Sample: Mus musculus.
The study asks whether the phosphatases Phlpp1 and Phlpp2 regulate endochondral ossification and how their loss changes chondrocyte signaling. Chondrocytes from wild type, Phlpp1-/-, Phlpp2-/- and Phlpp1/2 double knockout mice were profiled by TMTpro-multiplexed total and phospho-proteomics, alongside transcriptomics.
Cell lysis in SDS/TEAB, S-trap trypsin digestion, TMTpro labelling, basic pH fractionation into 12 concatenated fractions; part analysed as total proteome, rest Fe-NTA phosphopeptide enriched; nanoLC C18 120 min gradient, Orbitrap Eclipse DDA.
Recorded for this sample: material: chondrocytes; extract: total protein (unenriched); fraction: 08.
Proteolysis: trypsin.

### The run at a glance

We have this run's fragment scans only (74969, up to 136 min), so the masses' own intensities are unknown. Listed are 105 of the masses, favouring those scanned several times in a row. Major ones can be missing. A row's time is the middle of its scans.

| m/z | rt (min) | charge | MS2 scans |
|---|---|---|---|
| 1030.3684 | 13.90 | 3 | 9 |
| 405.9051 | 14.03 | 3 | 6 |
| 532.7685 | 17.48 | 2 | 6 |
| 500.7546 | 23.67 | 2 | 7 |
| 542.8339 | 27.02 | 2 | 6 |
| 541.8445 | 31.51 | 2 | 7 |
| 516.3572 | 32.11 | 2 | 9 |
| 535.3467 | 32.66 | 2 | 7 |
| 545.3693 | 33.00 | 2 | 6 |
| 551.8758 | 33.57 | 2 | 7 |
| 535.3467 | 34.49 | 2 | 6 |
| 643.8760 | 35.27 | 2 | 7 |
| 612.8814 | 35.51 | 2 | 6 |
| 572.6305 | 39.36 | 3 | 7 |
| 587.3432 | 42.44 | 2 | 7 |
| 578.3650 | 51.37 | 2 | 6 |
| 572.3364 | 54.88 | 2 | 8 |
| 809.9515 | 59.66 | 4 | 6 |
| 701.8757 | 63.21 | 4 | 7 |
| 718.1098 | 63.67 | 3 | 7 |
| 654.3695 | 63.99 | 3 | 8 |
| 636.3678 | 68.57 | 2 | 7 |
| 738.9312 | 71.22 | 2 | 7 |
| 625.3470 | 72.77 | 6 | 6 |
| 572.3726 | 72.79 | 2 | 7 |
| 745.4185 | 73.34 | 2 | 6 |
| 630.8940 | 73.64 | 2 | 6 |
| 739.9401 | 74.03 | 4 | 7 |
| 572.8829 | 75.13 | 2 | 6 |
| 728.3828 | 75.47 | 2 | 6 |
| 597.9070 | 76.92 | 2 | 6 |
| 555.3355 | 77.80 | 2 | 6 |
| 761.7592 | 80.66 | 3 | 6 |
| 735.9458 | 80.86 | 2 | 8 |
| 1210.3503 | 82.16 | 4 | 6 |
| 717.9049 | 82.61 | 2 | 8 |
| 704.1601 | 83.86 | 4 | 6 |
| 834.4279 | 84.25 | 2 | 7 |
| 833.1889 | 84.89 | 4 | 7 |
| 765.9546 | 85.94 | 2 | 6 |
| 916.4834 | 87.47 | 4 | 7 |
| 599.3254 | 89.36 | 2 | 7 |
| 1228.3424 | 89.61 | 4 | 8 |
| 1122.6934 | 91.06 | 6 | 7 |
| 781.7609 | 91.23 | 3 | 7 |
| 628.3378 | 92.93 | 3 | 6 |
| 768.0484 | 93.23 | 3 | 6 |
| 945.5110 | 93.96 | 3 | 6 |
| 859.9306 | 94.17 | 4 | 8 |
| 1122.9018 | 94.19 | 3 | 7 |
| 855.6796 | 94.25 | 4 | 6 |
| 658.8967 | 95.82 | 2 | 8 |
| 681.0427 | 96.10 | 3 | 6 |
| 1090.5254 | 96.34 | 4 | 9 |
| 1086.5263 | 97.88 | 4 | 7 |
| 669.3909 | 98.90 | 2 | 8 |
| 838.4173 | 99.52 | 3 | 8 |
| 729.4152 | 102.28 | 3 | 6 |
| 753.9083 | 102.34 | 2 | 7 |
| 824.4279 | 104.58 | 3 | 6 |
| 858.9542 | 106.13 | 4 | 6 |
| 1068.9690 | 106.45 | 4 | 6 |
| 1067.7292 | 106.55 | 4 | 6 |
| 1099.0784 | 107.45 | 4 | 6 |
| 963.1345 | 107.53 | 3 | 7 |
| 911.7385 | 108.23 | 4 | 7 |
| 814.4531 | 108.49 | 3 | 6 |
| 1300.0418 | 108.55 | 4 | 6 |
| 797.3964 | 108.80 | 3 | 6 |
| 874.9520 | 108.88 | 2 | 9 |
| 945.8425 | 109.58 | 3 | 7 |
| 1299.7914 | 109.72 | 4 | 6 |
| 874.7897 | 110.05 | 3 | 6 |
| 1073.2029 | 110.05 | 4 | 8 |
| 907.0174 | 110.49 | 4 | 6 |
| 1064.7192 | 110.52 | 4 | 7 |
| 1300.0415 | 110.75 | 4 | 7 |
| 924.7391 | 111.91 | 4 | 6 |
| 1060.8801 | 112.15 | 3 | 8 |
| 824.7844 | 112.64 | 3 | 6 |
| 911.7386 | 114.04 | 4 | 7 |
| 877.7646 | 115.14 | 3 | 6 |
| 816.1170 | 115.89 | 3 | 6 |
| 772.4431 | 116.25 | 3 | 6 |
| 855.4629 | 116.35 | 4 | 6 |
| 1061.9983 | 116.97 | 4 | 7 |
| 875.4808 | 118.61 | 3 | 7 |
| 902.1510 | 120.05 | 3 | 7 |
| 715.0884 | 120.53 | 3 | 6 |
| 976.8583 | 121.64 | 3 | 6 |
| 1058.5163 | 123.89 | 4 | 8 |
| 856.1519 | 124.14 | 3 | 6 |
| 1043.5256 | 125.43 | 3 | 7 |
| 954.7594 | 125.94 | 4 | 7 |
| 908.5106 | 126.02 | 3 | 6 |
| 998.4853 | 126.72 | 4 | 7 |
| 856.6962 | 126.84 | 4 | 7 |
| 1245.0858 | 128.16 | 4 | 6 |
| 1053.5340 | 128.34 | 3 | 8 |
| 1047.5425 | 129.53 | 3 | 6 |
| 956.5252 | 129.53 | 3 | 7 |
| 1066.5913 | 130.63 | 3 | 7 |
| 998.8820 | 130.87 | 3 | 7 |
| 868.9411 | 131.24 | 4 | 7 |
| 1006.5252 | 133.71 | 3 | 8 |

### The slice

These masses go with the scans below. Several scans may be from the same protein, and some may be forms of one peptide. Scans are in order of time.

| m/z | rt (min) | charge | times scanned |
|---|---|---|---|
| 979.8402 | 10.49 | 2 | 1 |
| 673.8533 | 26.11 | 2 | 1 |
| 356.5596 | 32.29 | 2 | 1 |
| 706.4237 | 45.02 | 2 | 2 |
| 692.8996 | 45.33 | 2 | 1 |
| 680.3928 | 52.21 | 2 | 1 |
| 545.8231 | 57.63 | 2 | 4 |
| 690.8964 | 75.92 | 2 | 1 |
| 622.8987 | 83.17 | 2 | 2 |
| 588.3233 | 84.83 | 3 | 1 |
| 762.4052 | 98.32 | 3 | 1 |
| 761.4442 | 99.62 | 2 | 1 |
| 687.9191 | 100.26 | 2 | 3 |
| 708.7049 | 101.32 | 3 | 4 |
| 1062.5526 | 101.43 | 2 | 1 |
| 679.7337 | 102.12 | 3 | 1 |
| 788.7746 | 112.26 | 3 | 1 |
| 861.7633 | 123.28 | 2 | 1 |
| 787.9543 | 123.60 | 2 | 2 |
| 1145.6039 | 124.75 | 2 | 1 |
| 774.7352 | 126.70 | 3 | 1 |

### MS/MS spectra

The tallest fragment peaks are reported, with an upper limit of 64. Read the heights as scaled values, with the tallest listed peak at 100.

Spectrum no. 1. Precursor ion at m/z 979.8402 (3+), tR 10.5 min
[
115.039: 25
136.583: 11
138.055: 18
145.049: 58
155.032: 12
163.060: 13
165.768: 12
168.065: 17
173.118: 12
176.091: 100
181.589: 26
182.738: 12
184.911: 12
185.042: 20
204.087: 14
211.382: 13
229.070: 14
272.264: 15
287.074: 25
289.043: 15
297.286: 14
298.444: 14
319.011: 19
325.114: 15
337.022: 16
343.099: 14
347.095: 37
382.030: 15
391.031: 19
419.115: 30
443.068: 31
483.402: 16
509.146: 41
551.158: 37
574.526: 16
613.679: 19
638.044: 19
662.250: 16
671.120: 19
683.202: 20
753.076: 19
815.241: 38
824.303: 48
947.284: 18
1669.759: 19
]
Assigned peaks: nothing assigned
Rank 1: not identified

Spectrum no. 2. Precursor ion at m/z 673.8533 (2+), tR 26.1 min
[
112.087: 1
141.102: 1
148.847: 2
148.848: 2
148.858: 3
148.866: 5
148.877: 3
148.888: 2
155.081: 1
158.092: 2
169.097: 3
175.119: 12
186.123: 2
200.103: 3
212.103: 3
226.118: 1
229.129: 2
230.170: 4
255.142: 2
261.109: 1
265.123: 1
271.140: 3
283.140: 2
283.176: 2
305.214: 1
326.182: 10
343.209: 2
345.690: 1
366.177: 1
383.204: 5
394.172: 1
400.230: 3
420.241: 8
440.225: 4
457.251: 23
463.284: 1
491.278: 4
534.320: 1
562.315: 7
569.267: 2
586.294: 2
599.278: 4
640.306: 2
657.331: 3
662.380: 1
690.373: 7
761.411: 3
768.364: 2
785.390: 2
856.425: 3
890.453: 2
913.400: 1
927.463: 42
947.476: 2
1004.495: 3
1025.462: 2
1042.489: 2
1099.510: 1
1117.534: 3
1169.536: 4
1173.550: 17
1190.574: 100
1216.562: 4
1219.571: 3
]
Assigned peaks: {"imm. R-NH3": 112.087, "int(PA-CO)": 141.102, "int(GP)": 155.081, "y1-NH3": 158.092, "int(PA)": 169.097, "y1": 175.119, "int(AQ)": 200.103, "int(GGP)": 212.103, "int(GPA)": 226.118, "y5++": 229.129, "int(AAQ)": 271.140, "int(GGPA)": 283.140, "intact tag": 305.214, "y3-NH3": 326.182, "y3": 343.209, "y4-NH3": 383.204, "y4": 400.230, "b1": 420.241, "y5-NH3": 440.225, "y5": 457.251, "a2": 463.284, "b2": 491.278, "a3": 534.320, "b3": 562.315, "y6-NH3": 569.267, "y6": 586.294, "y7-NH3": 640.306, "y7": 657.331, "a4": 662.380, "b4": 690.373, "b5": 761.411, "y8-NH3": 768.364, "y8": 785.390, "y9": 856.425, "b6": 890.453, "y10": 927.463, "b7": 947.476, "b8": 1004.495}
Rank 1: (tmtpro)-DAAQAEGGPAR [0.99]

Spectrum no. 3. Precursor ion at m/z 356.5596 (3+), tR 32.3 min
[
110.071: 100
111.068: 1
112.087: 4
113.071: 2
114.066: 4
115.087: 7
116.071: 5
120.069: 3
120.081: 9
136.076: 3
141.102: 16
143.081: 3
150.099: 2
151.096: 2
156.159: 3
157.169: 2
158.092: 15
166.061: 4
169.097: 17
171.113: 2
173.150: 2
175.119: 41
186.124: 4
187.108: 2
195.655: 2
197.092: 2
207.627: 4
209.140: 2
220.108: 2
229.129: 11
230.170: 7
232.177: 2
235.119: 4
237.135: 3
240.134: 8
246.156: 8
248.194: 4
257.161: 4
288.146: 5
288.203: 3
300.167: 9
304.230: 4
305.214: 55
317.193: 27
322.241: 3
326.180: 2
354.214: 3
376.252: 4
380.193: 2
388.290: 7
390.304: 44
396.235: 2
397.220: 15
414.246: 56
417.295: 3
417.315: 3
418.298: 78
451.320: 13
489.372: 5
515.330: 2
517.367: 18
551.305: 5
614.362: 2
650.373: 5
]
Assigned peaks: {"imm. H": 110.071, "imm. R-NH3": 112.087, "int(AA-CO)": 115.087, "int(PA-CO)": 141.102, "int(AA)": 143.081, "y1-NH3": 158.092, "int(PA)": 169.097, "y1": 175.119, "y4++": 207.627, "int(VH-CO)": 209.140, "y2-NH3": 229.129, "int(HP)": 235.119, "int(VH)": 237.135, "int(PAA)": 240.134, "y2": 246.156, "y3-NH3": 300.167, "intact tag": 305.214, "y3": 317.193, "a1": 390.304, "y4-H2O": 396.235, "y4-NH3": 397.220, "y4": 414.246, "b1": 418.298, "a2": 489.372, "b2": 517.367, "y5": 551.305, "y6": 650.373}
Rank 1: (tmtpro)-IVHPAAR [0.99]

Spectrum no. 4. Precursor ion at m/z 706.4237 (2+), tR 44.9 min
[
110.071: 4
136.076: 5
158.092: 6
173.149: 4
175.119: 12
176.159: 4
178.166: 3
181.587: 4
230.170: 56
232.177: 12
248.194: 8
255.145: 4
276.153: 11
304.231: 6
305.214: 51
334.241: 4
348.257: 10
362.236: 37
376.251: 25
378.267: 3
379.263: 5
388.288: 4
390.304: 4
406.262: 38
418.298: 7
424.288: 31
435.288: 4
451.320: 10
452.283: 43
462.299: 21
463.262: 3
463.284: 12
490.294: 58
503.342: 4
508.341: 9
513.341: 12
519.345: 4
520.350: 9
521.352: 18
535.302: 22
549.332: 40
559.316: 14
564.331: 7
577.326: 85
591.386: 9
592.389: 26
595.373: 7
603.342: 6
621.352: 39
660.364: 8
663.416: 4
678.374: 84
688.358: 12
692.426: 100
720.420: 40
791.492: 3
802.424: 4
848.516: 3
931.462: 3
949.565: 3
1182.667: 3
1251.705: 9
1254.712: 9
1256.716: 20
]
Assigned peaks: {"intact tag": 305.214, "a1": 348.257, "b1": 376.251, "a2": 435.288, "y1": 451.320, "b2": 463.284, "y2": 508.341, "b3": 564.331, "y3": 595.373, "b4-H2O": 603.342, "b4": 621.352, "y4": 692.426, "b5": 720.420, "y5": 791.492, "y6": 848.516, "y7": 949.565}
Rank 1: (tmtpro)-ASTGVPSGK(tmtpro) [0.99]

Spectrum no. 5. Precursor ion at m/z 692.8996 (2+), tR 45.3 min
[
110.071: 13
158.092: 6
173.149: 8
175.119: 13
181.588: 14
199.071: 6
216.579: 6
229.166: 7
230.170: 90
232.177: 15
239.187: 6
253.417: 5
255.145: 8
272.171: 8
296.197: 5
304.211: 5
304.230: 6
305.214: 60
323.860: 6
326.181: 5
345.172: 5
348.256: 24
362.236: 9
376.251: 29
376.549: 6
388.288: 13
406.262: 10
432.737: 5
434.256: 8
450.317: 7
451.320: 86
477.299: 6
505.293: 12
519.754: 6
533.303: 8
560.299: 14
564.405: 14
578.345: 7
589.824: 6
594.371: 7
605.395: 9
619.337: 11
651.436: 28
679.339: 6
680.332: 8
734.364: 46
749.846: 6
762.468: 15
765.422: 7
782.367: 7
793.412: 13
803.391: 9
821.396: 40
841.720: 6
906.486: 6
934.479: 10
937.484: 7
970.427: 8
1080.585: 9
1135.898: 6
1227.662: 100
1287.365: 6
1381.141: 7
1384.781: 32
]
Assigned peaks: {"intact tag": 305.214, "a1": 348.256, "b1": 376.251, "y1": 451.320, "a2": 477.299, "b2": 505.293, "y2": 564.405, "b3": 619.337, "y3": 651.436, "b4": 734.364, "b5-H2O": 803.391, "b5": 821.396, "a6": 906.486, "b6": 934.479}
Rank 1: (tmtpro)-AENDSIK(tmtpro) [0.98]

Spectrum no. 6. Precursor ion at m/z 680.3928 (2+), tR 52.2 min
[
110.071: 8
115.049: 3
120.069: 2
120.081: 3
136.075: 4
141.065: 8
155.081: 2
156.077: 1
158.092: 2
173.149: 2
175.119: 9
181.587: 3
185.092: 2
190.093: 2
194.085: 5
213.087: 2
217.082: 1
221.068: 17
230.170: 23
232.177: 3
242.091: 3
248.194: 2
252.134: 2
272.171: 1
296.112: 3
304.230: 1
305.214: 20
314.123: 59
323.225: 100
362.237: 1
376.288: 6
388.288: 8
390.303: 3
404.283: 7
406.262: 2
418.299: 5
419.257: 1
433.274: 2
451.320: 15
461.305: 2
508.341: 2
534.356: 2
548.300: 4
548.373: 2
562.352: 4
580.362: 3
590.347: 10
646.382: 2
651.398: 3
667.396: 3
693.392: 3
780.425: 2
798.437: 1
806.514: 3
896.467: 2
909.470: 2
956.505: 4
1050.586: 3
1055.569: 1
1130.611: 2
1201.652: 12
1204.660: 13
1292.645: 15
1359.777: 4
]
Assigned peaks: {"intact tag": 305.214, "a1": 376.288, "b1": 404.283, "y1": 451.320, "b2": 461.305, "a3": 534.356, "b3": 562.352, "y2": 580.362, "y3": 667.396, "b4": 693.392, "b5": 780.425, "y4": 798.437, "b6": 909.470, "y6": 956.505, "prec": 1359.777}
Rank 1: (tmtpro)-VGTMSEK(tmtpro) [0.90]

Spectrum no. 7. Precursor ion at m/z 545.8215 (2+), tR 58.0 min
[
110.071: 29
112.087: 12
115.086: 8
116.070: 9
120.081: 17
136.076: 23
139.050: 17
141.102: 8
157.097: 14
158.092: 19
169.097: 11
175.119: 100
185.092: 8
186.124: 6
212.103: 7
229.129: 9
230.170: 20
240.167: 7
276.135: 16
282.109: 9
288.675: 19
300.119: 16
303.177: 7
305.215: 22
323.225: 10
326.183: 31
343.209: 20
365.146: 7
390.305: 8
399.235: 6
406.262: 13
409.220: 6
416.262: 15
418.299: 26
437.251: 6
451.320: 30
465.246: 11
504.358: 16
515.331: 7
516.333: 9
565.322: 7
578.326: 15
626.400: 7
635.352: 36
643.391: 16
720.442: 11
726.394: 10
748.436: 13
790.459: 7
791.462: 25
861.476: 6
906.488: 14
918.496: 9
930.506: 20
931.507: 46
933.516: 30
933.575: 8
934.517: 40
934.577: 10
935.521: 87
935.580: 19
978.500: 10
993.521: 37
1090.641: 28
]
Assigned peaks: {"imm. R-NH3": 112.087, "y1-NH3": 158.092, "y1": 175.119, "y2-NH3": 229.129, "intact tag": 305.215, "y3-NH3": 326.183, "y3": 343.209, "a1": 437.251, "b1": 465.246, "b2": 578.326, "y6": 626.400, "b3": 635.352, "a4": 720.442, "b4": 748.436, "prec": 1090.641}
Rank 1: (tmtpro)-C(cam)LGIPAR [0.98]

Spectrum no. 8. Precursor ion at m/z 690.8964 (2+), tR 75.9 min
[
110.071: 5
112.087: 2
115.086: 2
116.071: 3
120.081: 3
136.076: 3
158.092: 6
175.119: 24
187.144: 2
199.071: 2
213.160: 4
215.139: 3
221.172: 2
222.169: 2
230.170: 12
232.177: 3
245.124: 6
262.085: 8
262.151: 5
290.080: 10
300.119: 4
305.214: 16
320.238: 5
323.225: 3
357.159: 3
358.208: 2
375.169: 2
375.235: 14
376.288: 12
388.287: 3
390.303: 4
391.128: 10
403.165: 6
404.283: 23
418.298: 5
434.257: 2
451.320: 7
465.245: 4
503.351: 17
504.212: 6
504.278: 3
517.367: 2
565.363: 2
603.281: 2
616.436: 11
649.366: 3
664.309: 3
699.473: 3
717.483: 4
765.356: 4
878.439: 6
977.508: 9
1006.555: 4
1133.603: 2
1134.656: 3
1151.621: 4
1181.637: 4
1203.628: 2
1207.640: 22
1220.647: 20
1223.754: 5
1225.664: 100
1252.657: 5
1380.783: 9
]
Assigned peaks: {"imm. R-NH3": 112.087, "y1-NH3": 158.092, "y1": 175.119, "y2-NH3": 245.124, "y2": 262.151, "intact tag": 305.214, "int(LTC(cam)-H2O)": 357.159, "y3-NH3": 358.208, "int(LTC(cam))": 375.169, "y3": 375.235, "a1": 376.288, "int(TC(cam)E)": 391.128, "int(C(cam)EL)": 403.165, "b1": 404.283, "b2": 503.351, "int(LTC(cam)E)": 504.212, "y4": 504.278, "b3": 616.436, "y5": 664.309, "b4-H2O": 699.473, "b4": 717.483, "y6": 765.356, "y7": 878.439, "y8": 977.508, "b6": 1006.555, "prec": 1380.783}
Rank 1: (tmtpro)-VVLTC(cam)ELSR [0.99]

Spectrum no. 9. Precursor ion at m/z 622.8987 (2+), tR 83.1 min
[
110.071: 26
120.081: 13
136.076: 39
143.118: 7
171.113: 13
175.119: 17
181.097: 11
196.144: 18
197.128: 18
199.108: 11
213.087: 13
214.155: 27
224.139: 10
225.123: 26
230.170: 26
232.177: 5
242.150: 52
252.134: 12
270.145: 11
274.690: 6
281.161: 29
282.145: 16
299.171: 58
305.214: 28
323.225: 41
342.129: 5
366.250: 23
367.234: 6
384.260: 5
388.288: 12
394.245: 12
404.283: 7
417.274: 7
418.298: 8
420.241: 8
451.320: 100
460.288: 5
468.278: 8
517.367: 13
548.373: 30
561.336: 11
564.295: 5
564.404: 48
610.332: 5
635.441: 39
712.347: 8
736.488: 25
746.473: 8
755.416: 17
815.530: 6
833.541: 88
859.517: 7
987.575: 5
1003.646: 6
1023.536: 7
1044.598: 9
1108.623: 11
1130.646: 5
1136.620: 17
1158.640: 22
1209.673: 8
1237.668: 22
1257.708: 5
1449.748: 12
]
Assigned peaks: {"int(LG-CO)": 143.118, "int(LG)": 171.113, "int(PT-H2O)": 181.097, "int(PT)": 199.108, "a2": 214.155, "b2-H2O": 224.139, "b2-NH3": 225.123, "b2": 242.150, "int(PTA-H2O)": 252.134, "int(PTA)": 270.145, "b3-H2O": 281.161, "b3-NH3": 282.145, "b3": 299.171, "intact tag": 305.214, "b4-H2O": 394.245, "y5++": 417.274, "y1": 451.320, "y2": 564.404, "y3": 635.441, "y4": 736.488, "y5-H2O": 815.530, "y5": 833.541, "y7": 1003.646}
Rank 1: QLGLPTALK(tmtpro) [0.99]

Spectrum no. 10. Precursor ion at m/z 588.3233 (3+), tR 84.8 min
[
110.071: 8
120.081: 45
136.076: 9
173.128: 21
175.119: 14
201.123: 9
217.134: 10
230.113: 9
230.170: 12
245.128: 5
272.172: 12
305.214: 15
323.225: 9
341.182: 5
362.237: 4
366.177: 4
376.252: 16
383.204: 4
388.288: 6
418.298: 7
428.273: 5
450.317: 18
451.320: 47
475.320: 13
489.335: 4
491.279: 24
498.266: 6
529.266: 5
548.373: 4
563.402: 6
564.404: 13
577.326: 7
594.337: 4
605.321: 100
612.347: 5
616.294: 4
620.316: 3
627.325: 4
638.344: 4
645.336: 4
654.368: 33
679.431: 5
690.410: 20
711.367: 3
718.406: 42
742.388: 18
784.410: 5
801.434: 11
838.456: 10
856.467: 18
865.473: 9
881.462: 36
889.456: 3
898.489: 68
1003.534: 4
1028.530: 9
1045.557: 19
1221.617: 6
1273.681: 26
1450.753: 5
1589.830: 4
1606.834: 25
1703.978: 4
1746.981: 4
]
Assigned peaks: {"imm. F": 120.081, "y1": 175.119, "int(FP-CO)": 217.134, "int(FP)": 245.128, "y2": 272.172, "intact tag": 305.214, "b1": 376.252, "int(PER)": 383.204, "y3": 428.273, "b2": 491.279, "a3": 577.326, "b3": 605.321, "int(PFPER)": 627.325, "y5": 654.368, "a4": 690.410, "b4": 718.406, "y6-NH3": 784.410, "y6": 801.434, "b5": 865.473, "y7-NH3": 881.462, "y7": 898.489, "y8-NH3": 1028.530, "y8": 1045.557}
Rank 1: (tmtpro)-ADNIFPFPERPR [0.99]

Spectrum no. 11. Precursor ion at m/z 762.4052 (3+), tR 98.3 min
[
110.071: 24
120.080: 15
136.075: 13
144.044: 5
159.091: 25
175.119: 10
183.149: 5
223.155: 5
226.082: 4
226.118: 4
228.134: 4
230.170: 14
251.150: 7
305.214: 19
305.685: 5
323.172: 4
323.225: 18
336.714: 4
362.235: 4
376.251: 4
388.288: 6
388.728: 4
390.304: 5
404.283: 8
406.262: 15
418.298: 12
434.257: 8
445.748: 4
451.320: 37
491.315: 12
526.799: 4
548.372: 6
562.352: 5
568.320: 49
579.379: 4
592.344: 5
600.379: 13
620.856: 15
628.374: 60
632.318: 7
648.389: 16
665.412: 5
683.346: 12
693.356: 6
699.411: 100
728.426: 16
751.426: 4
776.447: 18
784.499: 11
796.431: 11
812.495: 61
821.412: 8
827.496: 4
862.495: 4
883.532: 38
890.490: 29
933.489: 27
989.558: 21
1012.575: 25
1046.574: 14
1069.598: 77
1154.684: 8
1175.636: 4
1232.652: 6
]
Assigned peaks: {"imm. H": 110.071, "imm. W": 159.091, "y1": 175.119, "intact tag": 305.214, "a1": 406.262, "b1": 434.257, "y6": 632.318, "b3": 648.389, "b4": 776.447, "a5": 862.495, "b5": 890.490, "b6": 989.558, "b7": 1175.636}
Rank 1: (tmtpro)-ETLQNVWIHLDGP(ox)GVMR [0.45] / (tmtpro)-ETLQNVWIHLDGPGVM(ox)R [0.30]

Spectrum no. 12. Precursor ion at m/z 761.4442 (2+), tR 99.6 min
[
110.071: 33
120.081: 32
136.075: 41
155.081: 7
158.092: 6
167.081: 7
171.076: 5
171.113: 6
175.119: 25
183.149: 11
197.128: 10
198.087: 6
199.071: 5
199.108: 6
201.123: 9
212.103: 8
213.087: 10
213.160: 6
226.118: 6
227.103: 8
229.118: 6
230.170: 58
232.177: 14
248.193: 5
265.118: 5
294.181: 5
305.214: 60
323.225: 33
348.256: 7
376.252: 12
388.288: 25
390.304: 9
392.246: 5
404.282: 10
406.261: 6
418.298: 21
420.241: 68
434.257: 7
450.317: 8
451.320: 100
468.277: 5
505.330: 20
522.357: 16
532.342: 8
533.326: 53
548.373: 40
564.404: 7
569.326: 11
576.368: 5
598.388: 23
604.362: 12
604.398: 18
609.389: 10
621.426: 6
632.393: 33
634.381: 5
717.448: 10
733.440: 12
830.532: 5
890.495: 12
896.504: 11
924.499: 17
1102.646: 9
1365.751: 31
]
Assigned peaks: {"imm. F": 120.081, "imm. Y": 136.075, "intact tag": 305.214, "a1": 392.246, "b1": 420.241, "y1": 451.320, "a2": 505.330, "b2": 533.326, "y2": 598.388, "a3": 604.398, "b3": 632.393, "y4": 890.495, "a5": 896.504, "b5": 924.499, "y6": 1102.646}
Rank 1: (tmtpro)-DLVEYFK(tmtpro) [0.95]

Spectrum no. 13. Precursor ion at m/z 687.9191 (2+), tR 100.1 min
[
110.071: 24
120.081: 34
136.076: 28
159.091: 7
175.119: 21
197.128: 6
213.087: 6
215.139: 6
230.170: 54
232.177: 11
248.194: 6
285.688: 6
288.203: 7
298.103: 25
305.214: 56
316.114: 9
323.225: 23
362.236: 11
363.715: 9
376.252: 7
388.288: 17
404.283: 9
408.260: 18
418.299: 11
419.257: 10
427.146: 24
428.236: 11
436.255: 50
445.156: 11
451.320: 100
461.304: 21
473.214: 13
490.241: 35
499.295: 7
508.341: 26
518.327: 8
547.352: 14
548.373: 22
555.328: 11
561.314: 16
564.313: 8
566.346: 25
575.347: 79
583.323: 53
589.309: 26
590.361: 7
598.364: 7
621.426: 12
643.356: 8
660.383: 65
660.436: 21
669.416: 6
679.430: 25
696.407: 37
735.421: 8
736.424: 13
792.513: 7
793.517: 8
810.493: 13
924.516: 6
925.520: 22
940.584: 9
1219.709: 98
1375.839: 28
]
Assigned peaks: nothing assigned
Rank 1: unknown

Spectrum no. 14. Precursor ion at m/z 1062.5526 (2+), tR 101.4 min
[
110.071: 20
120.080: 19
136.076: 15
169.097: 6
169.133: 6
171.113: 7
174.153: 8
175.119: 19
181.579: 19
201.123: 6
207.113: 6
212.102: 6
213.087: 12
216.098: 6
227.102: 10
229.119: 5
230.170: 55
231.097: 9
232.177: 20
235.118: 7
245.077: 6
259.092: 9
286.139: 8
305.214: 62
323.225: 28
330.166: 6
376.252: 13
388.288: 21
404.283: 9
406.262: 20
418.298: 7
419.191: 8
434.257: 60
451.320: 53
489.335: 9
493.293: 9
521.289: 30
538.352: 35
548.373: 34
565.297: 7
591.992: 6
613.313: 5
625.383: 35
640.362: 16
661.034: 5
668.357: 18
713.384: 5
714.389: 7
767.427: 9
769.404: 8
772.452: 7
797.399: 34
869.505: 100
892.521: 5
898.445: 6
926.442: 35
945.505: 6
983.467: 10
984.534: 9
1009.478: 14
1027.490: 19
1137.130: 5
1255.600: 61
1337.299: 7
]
Assigned peaks: {"imm. F": 120.080, "int(LD-CO)": 201.123, "int(DP)": 213.087, "int(LD)": 229.119, "int(ET)": 231.097, "int(EE)": 259.092, "intact tag": 305.214, "int(TLD)": 330.166, "a1": 406.262, "int(PFSS)": 419.191, "b1": 434.257, "y1": 451.320, "a2": 493.293, "b2": 521.289, "y2": 538.352, "y3": 625.383, "a3": 640.362, "b3": 668.357, "a4": 769.404, "y4": 772.452, "b4": 797.399, "y5": 869.505, "a5": 898.445, "b5": 926.442, "y6": 984.534, "b6-H2O": 1009.478, "b6": 1027.490, "b8": 1255.600}
Rank 1: (tmtpro)-ESFEETLDPFSSK(tmtpro) [0.99]

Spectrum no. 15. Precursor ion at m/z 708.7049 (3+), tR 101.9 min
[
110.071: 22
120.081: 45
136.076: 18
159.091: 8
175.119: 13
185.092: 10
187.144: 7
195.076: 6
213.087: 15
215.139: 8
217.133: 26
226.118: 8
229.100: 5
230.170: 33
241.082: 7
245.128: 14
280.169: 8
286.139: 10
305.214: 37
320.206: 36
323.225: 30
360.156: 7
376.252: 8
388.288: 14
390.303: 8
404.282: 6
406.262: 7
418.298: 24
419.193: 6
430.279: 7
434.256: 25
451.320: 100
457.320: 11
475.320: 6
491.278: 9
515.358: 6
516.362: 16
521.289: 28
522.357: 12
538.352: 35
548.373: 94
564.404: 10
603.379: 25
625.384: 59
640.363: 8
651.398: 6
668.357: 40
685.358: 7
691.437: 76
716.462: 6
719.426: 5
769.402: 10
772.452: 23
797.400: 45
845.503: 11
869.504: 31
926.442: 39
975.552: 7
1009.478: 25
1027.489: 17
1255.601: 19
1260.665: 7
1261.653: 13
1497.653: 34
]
Same neutral mass as scan 14, at another charge and at about the same time. The peaks in common include scan 14's b5, b6, b8, y1, y2, y3, y4 and y5.
Assigned peaks: {"imm. F": 120.081, "int(DP-CO)": 185.092, "int(TL-CO)": 187.144, "int(DP)": 213.087, "int(TL)": 215.139, "int(PF-CO)": 217.133, "int(PF)": 245.128, "intact tag": 305.214, "int(DPF)": 360.156, "a1": 406.262, "int(PFSS)": 419.193, "b1": 434.256, "y1": 451.320, "b2": 521.289, "y2": 538.352, "y3": 625.384, "a3": 640.363, "b3": 668.357, "a4": 769.402, "y4": 772.452, "b4": 797.400, "y5": 869.504, "b5": 926.442, "b6-H2O": 1009.478, "b6": 1027.489, "b8": 1255.601}
Rank 1: (tmtpro)-ESFEETLDPFSSK(tmtpro) [0.99]
Probable second peptide in the scan: (tmtpro)-IGQLEEQLEQEAK(tmtpro), 3+, precursor 708.40. Ions: b2 475.320, y2 522.357, b3 603.379, y3 651.398, b4 716.462, b5 845.503

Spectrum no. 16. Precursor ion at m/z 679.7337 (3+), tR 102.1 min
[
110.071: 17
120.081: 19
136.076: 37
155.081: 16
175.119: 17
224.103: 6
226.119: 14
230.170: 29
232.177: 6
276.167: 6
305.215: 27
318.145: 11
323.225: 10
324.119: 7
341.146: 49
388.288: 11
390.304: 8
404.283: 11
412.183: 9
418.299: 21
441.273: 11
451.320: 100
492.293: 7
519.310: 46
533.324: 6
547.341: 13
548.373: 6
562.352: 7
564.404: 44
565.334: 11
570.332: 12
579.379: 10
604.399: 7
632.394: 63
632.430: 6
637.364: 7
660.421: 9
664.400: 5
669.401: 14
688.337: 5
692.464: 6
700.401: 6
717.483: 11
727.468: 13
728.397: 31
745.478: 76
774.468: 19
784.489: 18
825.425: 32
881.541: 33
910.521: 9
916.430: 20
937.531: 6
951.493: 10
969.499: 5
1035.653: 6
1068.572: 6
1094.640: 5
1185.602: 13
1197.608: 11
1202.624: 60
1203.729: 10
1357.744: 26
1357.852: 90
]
Assigned peaks: {"imm. Y": 136.076, "int(APG)": 226.119, "intact tag": 305.215, "int(PGY)": 318.145, "int(PQD)": 341.146, "b1": 404.283, "int(PQDA)": 412.183, "y5++": 441.273, "y1": 451.320, "b2": 519.310, "y2": 564.404, "a3": 604.399, "b3": 632.394, "a4": 717.483, "y3": 727.468, "b4": 745.478, "y4": 784.489, "y5": 881.541}
Rank 1: (tmtpro)-VDLLPQDAPGYLK(tmtpro) [0.99]

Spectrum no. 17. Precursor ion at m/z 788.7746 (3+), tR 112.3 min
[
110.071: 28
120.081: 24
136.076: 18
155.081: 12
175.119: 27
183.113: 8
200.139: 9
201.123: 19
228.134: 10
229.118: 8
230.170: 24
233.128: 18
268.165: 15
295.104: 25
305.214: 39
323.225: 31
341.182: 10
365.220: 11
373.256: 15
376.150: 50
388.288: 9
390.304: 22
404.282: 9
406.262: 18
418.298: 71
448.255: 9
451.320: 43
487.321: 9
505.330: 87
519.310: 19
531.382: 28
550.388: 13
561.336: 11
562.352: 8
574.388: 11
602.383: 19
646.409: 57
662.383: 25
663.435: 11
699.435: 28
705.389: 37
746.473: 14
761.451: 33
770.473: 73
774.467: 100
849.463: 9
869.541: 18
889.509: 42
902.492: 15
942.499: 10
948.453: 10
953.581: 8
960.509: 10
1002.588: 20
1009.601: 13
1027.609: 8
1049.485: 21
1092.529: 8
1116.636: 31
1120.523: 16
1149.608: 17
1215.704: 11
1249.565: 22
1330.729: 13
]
Assigned peaks: {"imm. Y": 136.076, "y1": 175.119, "intact tag": 305.214, "int(PYD)": 376.150, "a1": 390.304, "b1": 418.298, "b2": 531.382, "y5": 561.336, "b3": 646.409, "y6": 662.383, "a4": 746.473, "y7": 761.451, "b4": 774.467, "y8": 889.509, "y9": 1002.588, "y10": 1116.636, "b7": 1149.608, "y11": 1215.704, "y12": 1330.729}
Rank 1: (tmtpro)-ILDQPYDVNLQVTSVLSR [0.99]

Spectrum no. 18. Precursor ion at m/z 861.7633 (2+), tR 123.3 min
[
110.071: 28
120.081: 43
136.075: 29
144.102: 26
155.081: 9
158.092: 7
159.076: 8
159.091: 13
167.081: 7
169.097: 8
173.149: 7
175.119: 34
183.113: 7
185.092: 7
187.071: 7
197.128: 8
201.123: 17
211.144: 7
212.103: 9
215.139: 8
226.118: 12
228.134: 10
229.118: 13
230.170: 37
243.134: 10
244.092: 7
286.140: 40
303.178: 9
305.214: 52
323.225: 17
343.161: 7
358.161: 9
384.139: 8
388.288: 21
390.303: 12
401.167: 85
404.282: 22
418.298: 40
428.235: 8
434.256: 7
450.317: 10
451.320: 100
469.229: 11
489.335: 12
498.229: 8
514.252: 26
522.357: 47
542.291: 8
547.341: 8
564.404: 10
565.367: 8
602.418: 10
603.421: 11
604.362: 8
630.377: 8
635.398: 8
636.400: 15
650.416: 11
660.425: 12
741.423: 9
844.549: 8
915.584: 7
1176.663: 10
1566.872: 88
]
Assigned peaks: nothing assigned
Rank 1: no peptide assigned

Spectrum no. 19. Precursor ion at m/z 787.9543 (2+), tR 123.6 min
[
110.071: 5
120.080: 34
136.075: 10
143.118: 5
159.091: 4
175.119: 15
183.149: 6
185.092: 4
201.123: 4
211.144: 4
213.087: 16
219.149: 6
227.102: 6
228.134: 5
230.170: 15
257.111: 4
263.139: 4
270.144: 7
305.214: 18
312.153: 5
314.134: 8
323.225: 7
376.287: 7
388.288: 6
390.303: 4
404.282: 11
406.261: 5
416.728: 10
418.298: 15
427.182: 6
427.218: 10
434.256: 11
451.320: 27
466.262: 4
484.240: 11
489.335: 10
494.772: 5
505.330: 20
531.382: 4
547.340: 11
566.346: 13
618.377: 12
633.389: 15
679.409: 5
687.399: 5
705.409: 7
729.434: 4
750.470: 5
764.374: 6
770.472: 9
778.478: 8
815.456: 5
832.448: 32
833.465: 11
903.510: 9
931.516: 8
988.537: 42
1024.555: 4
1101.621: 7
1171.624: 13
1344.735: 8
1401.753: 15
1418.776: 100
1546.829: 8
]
Assigned peaks: {"imm. F": 120.080, "y1": 175.119, "intact tag": 305.214, "a1": 376.287, "b1": 404.282, "b4": 679.409, "b5": 778.478, "y9": 1024.555, "y10": 1171.624}
Rank 1: (tmtpro)-VFAGVFNTFLR [0.80]

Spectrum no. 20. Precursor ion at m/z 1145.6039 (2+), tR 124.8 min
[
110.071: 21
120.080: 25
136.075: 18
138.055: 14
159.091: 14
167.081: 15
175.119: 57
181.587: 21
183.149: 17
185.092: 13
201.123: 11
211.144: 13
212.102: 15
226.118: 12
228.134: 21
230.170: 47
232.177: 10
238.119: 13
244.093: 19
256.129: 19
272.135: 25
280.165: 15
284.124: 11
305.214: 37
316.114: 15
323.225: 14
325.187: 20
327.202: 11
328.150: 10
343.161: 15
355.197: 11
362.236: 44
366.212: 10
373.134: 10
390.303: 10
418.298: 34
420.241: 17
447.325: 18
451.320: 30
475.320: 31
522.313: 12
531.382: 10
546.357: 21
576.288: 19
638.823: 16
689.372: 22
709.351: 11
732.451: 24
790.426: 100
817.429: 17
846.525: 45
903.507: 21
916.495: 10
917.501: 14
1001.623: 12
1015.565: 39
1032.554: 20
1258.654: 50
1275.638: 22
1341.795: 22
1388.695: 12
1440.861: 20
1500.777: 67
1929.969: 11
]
Assigned peaks: {"imm. W": 159.091, "y1": 175.119, "int(VQ)": 228.134, "int(EN)": 244.093, "y2-NH3": 272.135, "intact tag": 305.214, "int(AED)": 316.114, "int(VVQ)": 327.202, "int(NEV)": 343.161, "b1": 362.236, "int(ENE)": 373.134, "a2": 447.325, "b2": 475.320, "b3": 546.357, "y4": 576.288, "y5": 689.372, "b5": 790.426, "y6": 817.429, "b6": 903.507, "y7": 916.495, "y8": 1015.565, "b7": 1032.554, "y10": 1258.654, "b9": 1275.638, "y12": 1500.777}
Rank 1: (tmtpro)-GLAEDIENEVVQITWNR [0.99]

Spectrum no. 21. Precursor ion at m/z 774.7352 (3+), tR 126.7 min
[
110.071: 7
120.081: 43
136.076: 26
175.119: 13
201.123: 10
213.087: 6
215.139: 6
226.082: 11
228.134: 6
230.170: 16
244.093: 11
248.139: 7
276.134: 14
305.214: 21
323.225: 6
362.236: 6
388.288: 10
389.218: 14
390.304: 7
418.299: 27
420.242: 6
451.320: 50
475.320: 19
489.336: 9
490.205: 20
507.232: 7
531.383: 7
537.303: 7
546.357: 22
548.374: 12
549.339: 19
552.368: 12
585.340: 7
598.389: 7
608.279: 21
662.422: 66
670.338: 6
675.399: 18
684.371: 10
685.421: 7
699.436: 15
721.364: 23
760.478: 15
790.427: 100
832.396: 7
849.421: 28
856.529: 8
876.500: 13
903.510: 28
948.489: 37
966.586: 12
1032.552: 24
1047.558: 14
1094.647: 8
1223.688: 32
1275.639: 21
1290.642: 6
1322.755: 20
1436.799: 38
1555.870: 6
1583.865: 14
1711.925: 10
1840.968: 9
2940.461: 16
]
Compared with scan 20, the neutral mass is about 31.99 Da heavier. Recurring here: scan 20's b1, b2, b3, b5, b6, b7, b9 and y1. Moved by the same mass: scan 20's y4 to 608.279, y5 to 721.364, y6 to 849.421, y7 to 948.489, y8 to 1047.558.
Assigned peaks: {"y1": 175.119, "intact tag": 305.214, "b1": 362.236, "b2": 475.320, "y3-NH3": 490.205, "y3": 507.232, "b3": 546.357, "y4": 608.279, "b4": 675.399, "y5": 721.364, "b5": 790.427, "y6-NH3": 832.396, "y6": 849.421, "b6": 903.510, "y7": 948.489, "b7": 1032.552, "y8": 1047.558, "b9": 1275.639, "y10": 1290.642}
Rank 1: (tmtpro)-GLAEDIENEVVQITW(diox)NR [0.90]

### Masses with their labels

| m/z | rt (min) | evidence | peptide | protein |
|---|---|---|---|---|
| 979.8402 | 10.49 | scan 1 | unlabelled | - |
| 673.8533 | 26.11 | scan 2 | (tmtpro)-DAAQAEGGPAR | Noa1 |
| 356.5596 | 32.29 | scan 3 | (tmtpro)-IVHPAAR | Obsl1 |
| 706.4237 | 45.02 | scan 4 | (tmtpro)-ASTGVPSGK(tmtpro) | Tp53bp1 |
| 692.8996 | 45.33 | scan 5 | (tmtpro)-AENDSIK(tmtpro) | Cpeb4 |
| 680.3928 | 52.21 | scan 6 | (tmtpro)-VGTMSEK(tmtpro) | Fhl1 |
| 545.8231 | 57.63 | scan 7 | (tmtpro)-C(cam)LGIPAR | F13a1 (or a close relative) |
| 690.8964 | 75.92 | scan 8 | (tmtpro)-VVLTC(cam)ELSR | Obsl1 |
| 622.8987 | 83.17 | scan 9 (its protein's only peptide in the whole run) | QLGLPTALK(tmtpro) | Mrto4 (rests on one peptide) |
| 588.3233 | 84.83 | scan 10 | (tmtpro)-ADNIFPFPERPR | Cpeb4 |
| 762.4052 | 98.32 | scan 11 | (tmtpro)-ETLQNVWIHLDGP(ox)GVMR (only a guess) | F13a1, if the peptide is right |
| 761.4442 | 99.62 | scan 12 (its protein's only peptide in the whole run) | (tmtpro)-DLVEYFK(tmtpro) | Atl2 (rests on one peptide) |
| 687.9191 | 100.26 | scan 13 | unlabelled | - |
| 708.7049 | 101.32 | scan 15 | (tmtpro)-ESFEETLDPFSSK(tmtpro) | F13a1 |
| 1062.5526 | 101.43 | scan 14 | (tmtpro)-ESFEETLDPFSSK(tmtpro) | F13a1 |
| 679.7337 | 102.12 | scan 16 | (tmtpro)-VDLLPQDAPGYLK(tmtpro) | Noa1 |
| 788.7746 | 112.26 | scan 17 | (tmtpro)-ILDQPYDVNLQVTSVLSR | Fhip2a |
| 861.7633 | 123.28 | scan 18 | unlabelled | - |
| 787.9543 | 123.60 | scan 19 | (tmtpro)-VFAGVFNTFLR (uncertain) | F13a1, if the peptide is right |
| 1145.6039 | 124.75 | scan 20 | (tmtpro)-GLAEDIENEVVQITWNR | Eftud2 |
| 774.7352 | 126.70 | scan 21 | (tmtpro)-GLAEDIENEVVQITW(diox)NR | Eftud2 |

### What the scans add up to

- Scans 2 and 16: 2 peptides of Nitric oxide-associated protein 1 (Noa1, Q9JJG9). These scans cover residues 167-177 and 251-263 of its 693 residues.
- Scans 3 and 8: 2 peptides of Obscurin-like protein 1 (Obsl1, D3YYU8). These scans cover residues 734-742 and 1081-1087 of its 1804 residues.
- Scans 5 and 10: 2 peptides of Cytoplasmic polyadenylation element-binding protein 4 (Cpeb4, Q7TN98). These scans cover residues 368-379 and 396-402 of its 729 residues.
- Scans 7, 14 and 15: 2 peptides of Coagulation factor XIII A chain (F13a1, Q8BH61). These scans cover residues 328-334 and 572-584 of its 732 residues. 1 of the peptides could also come from a close relative. Scans 11 and 19 may belong here too.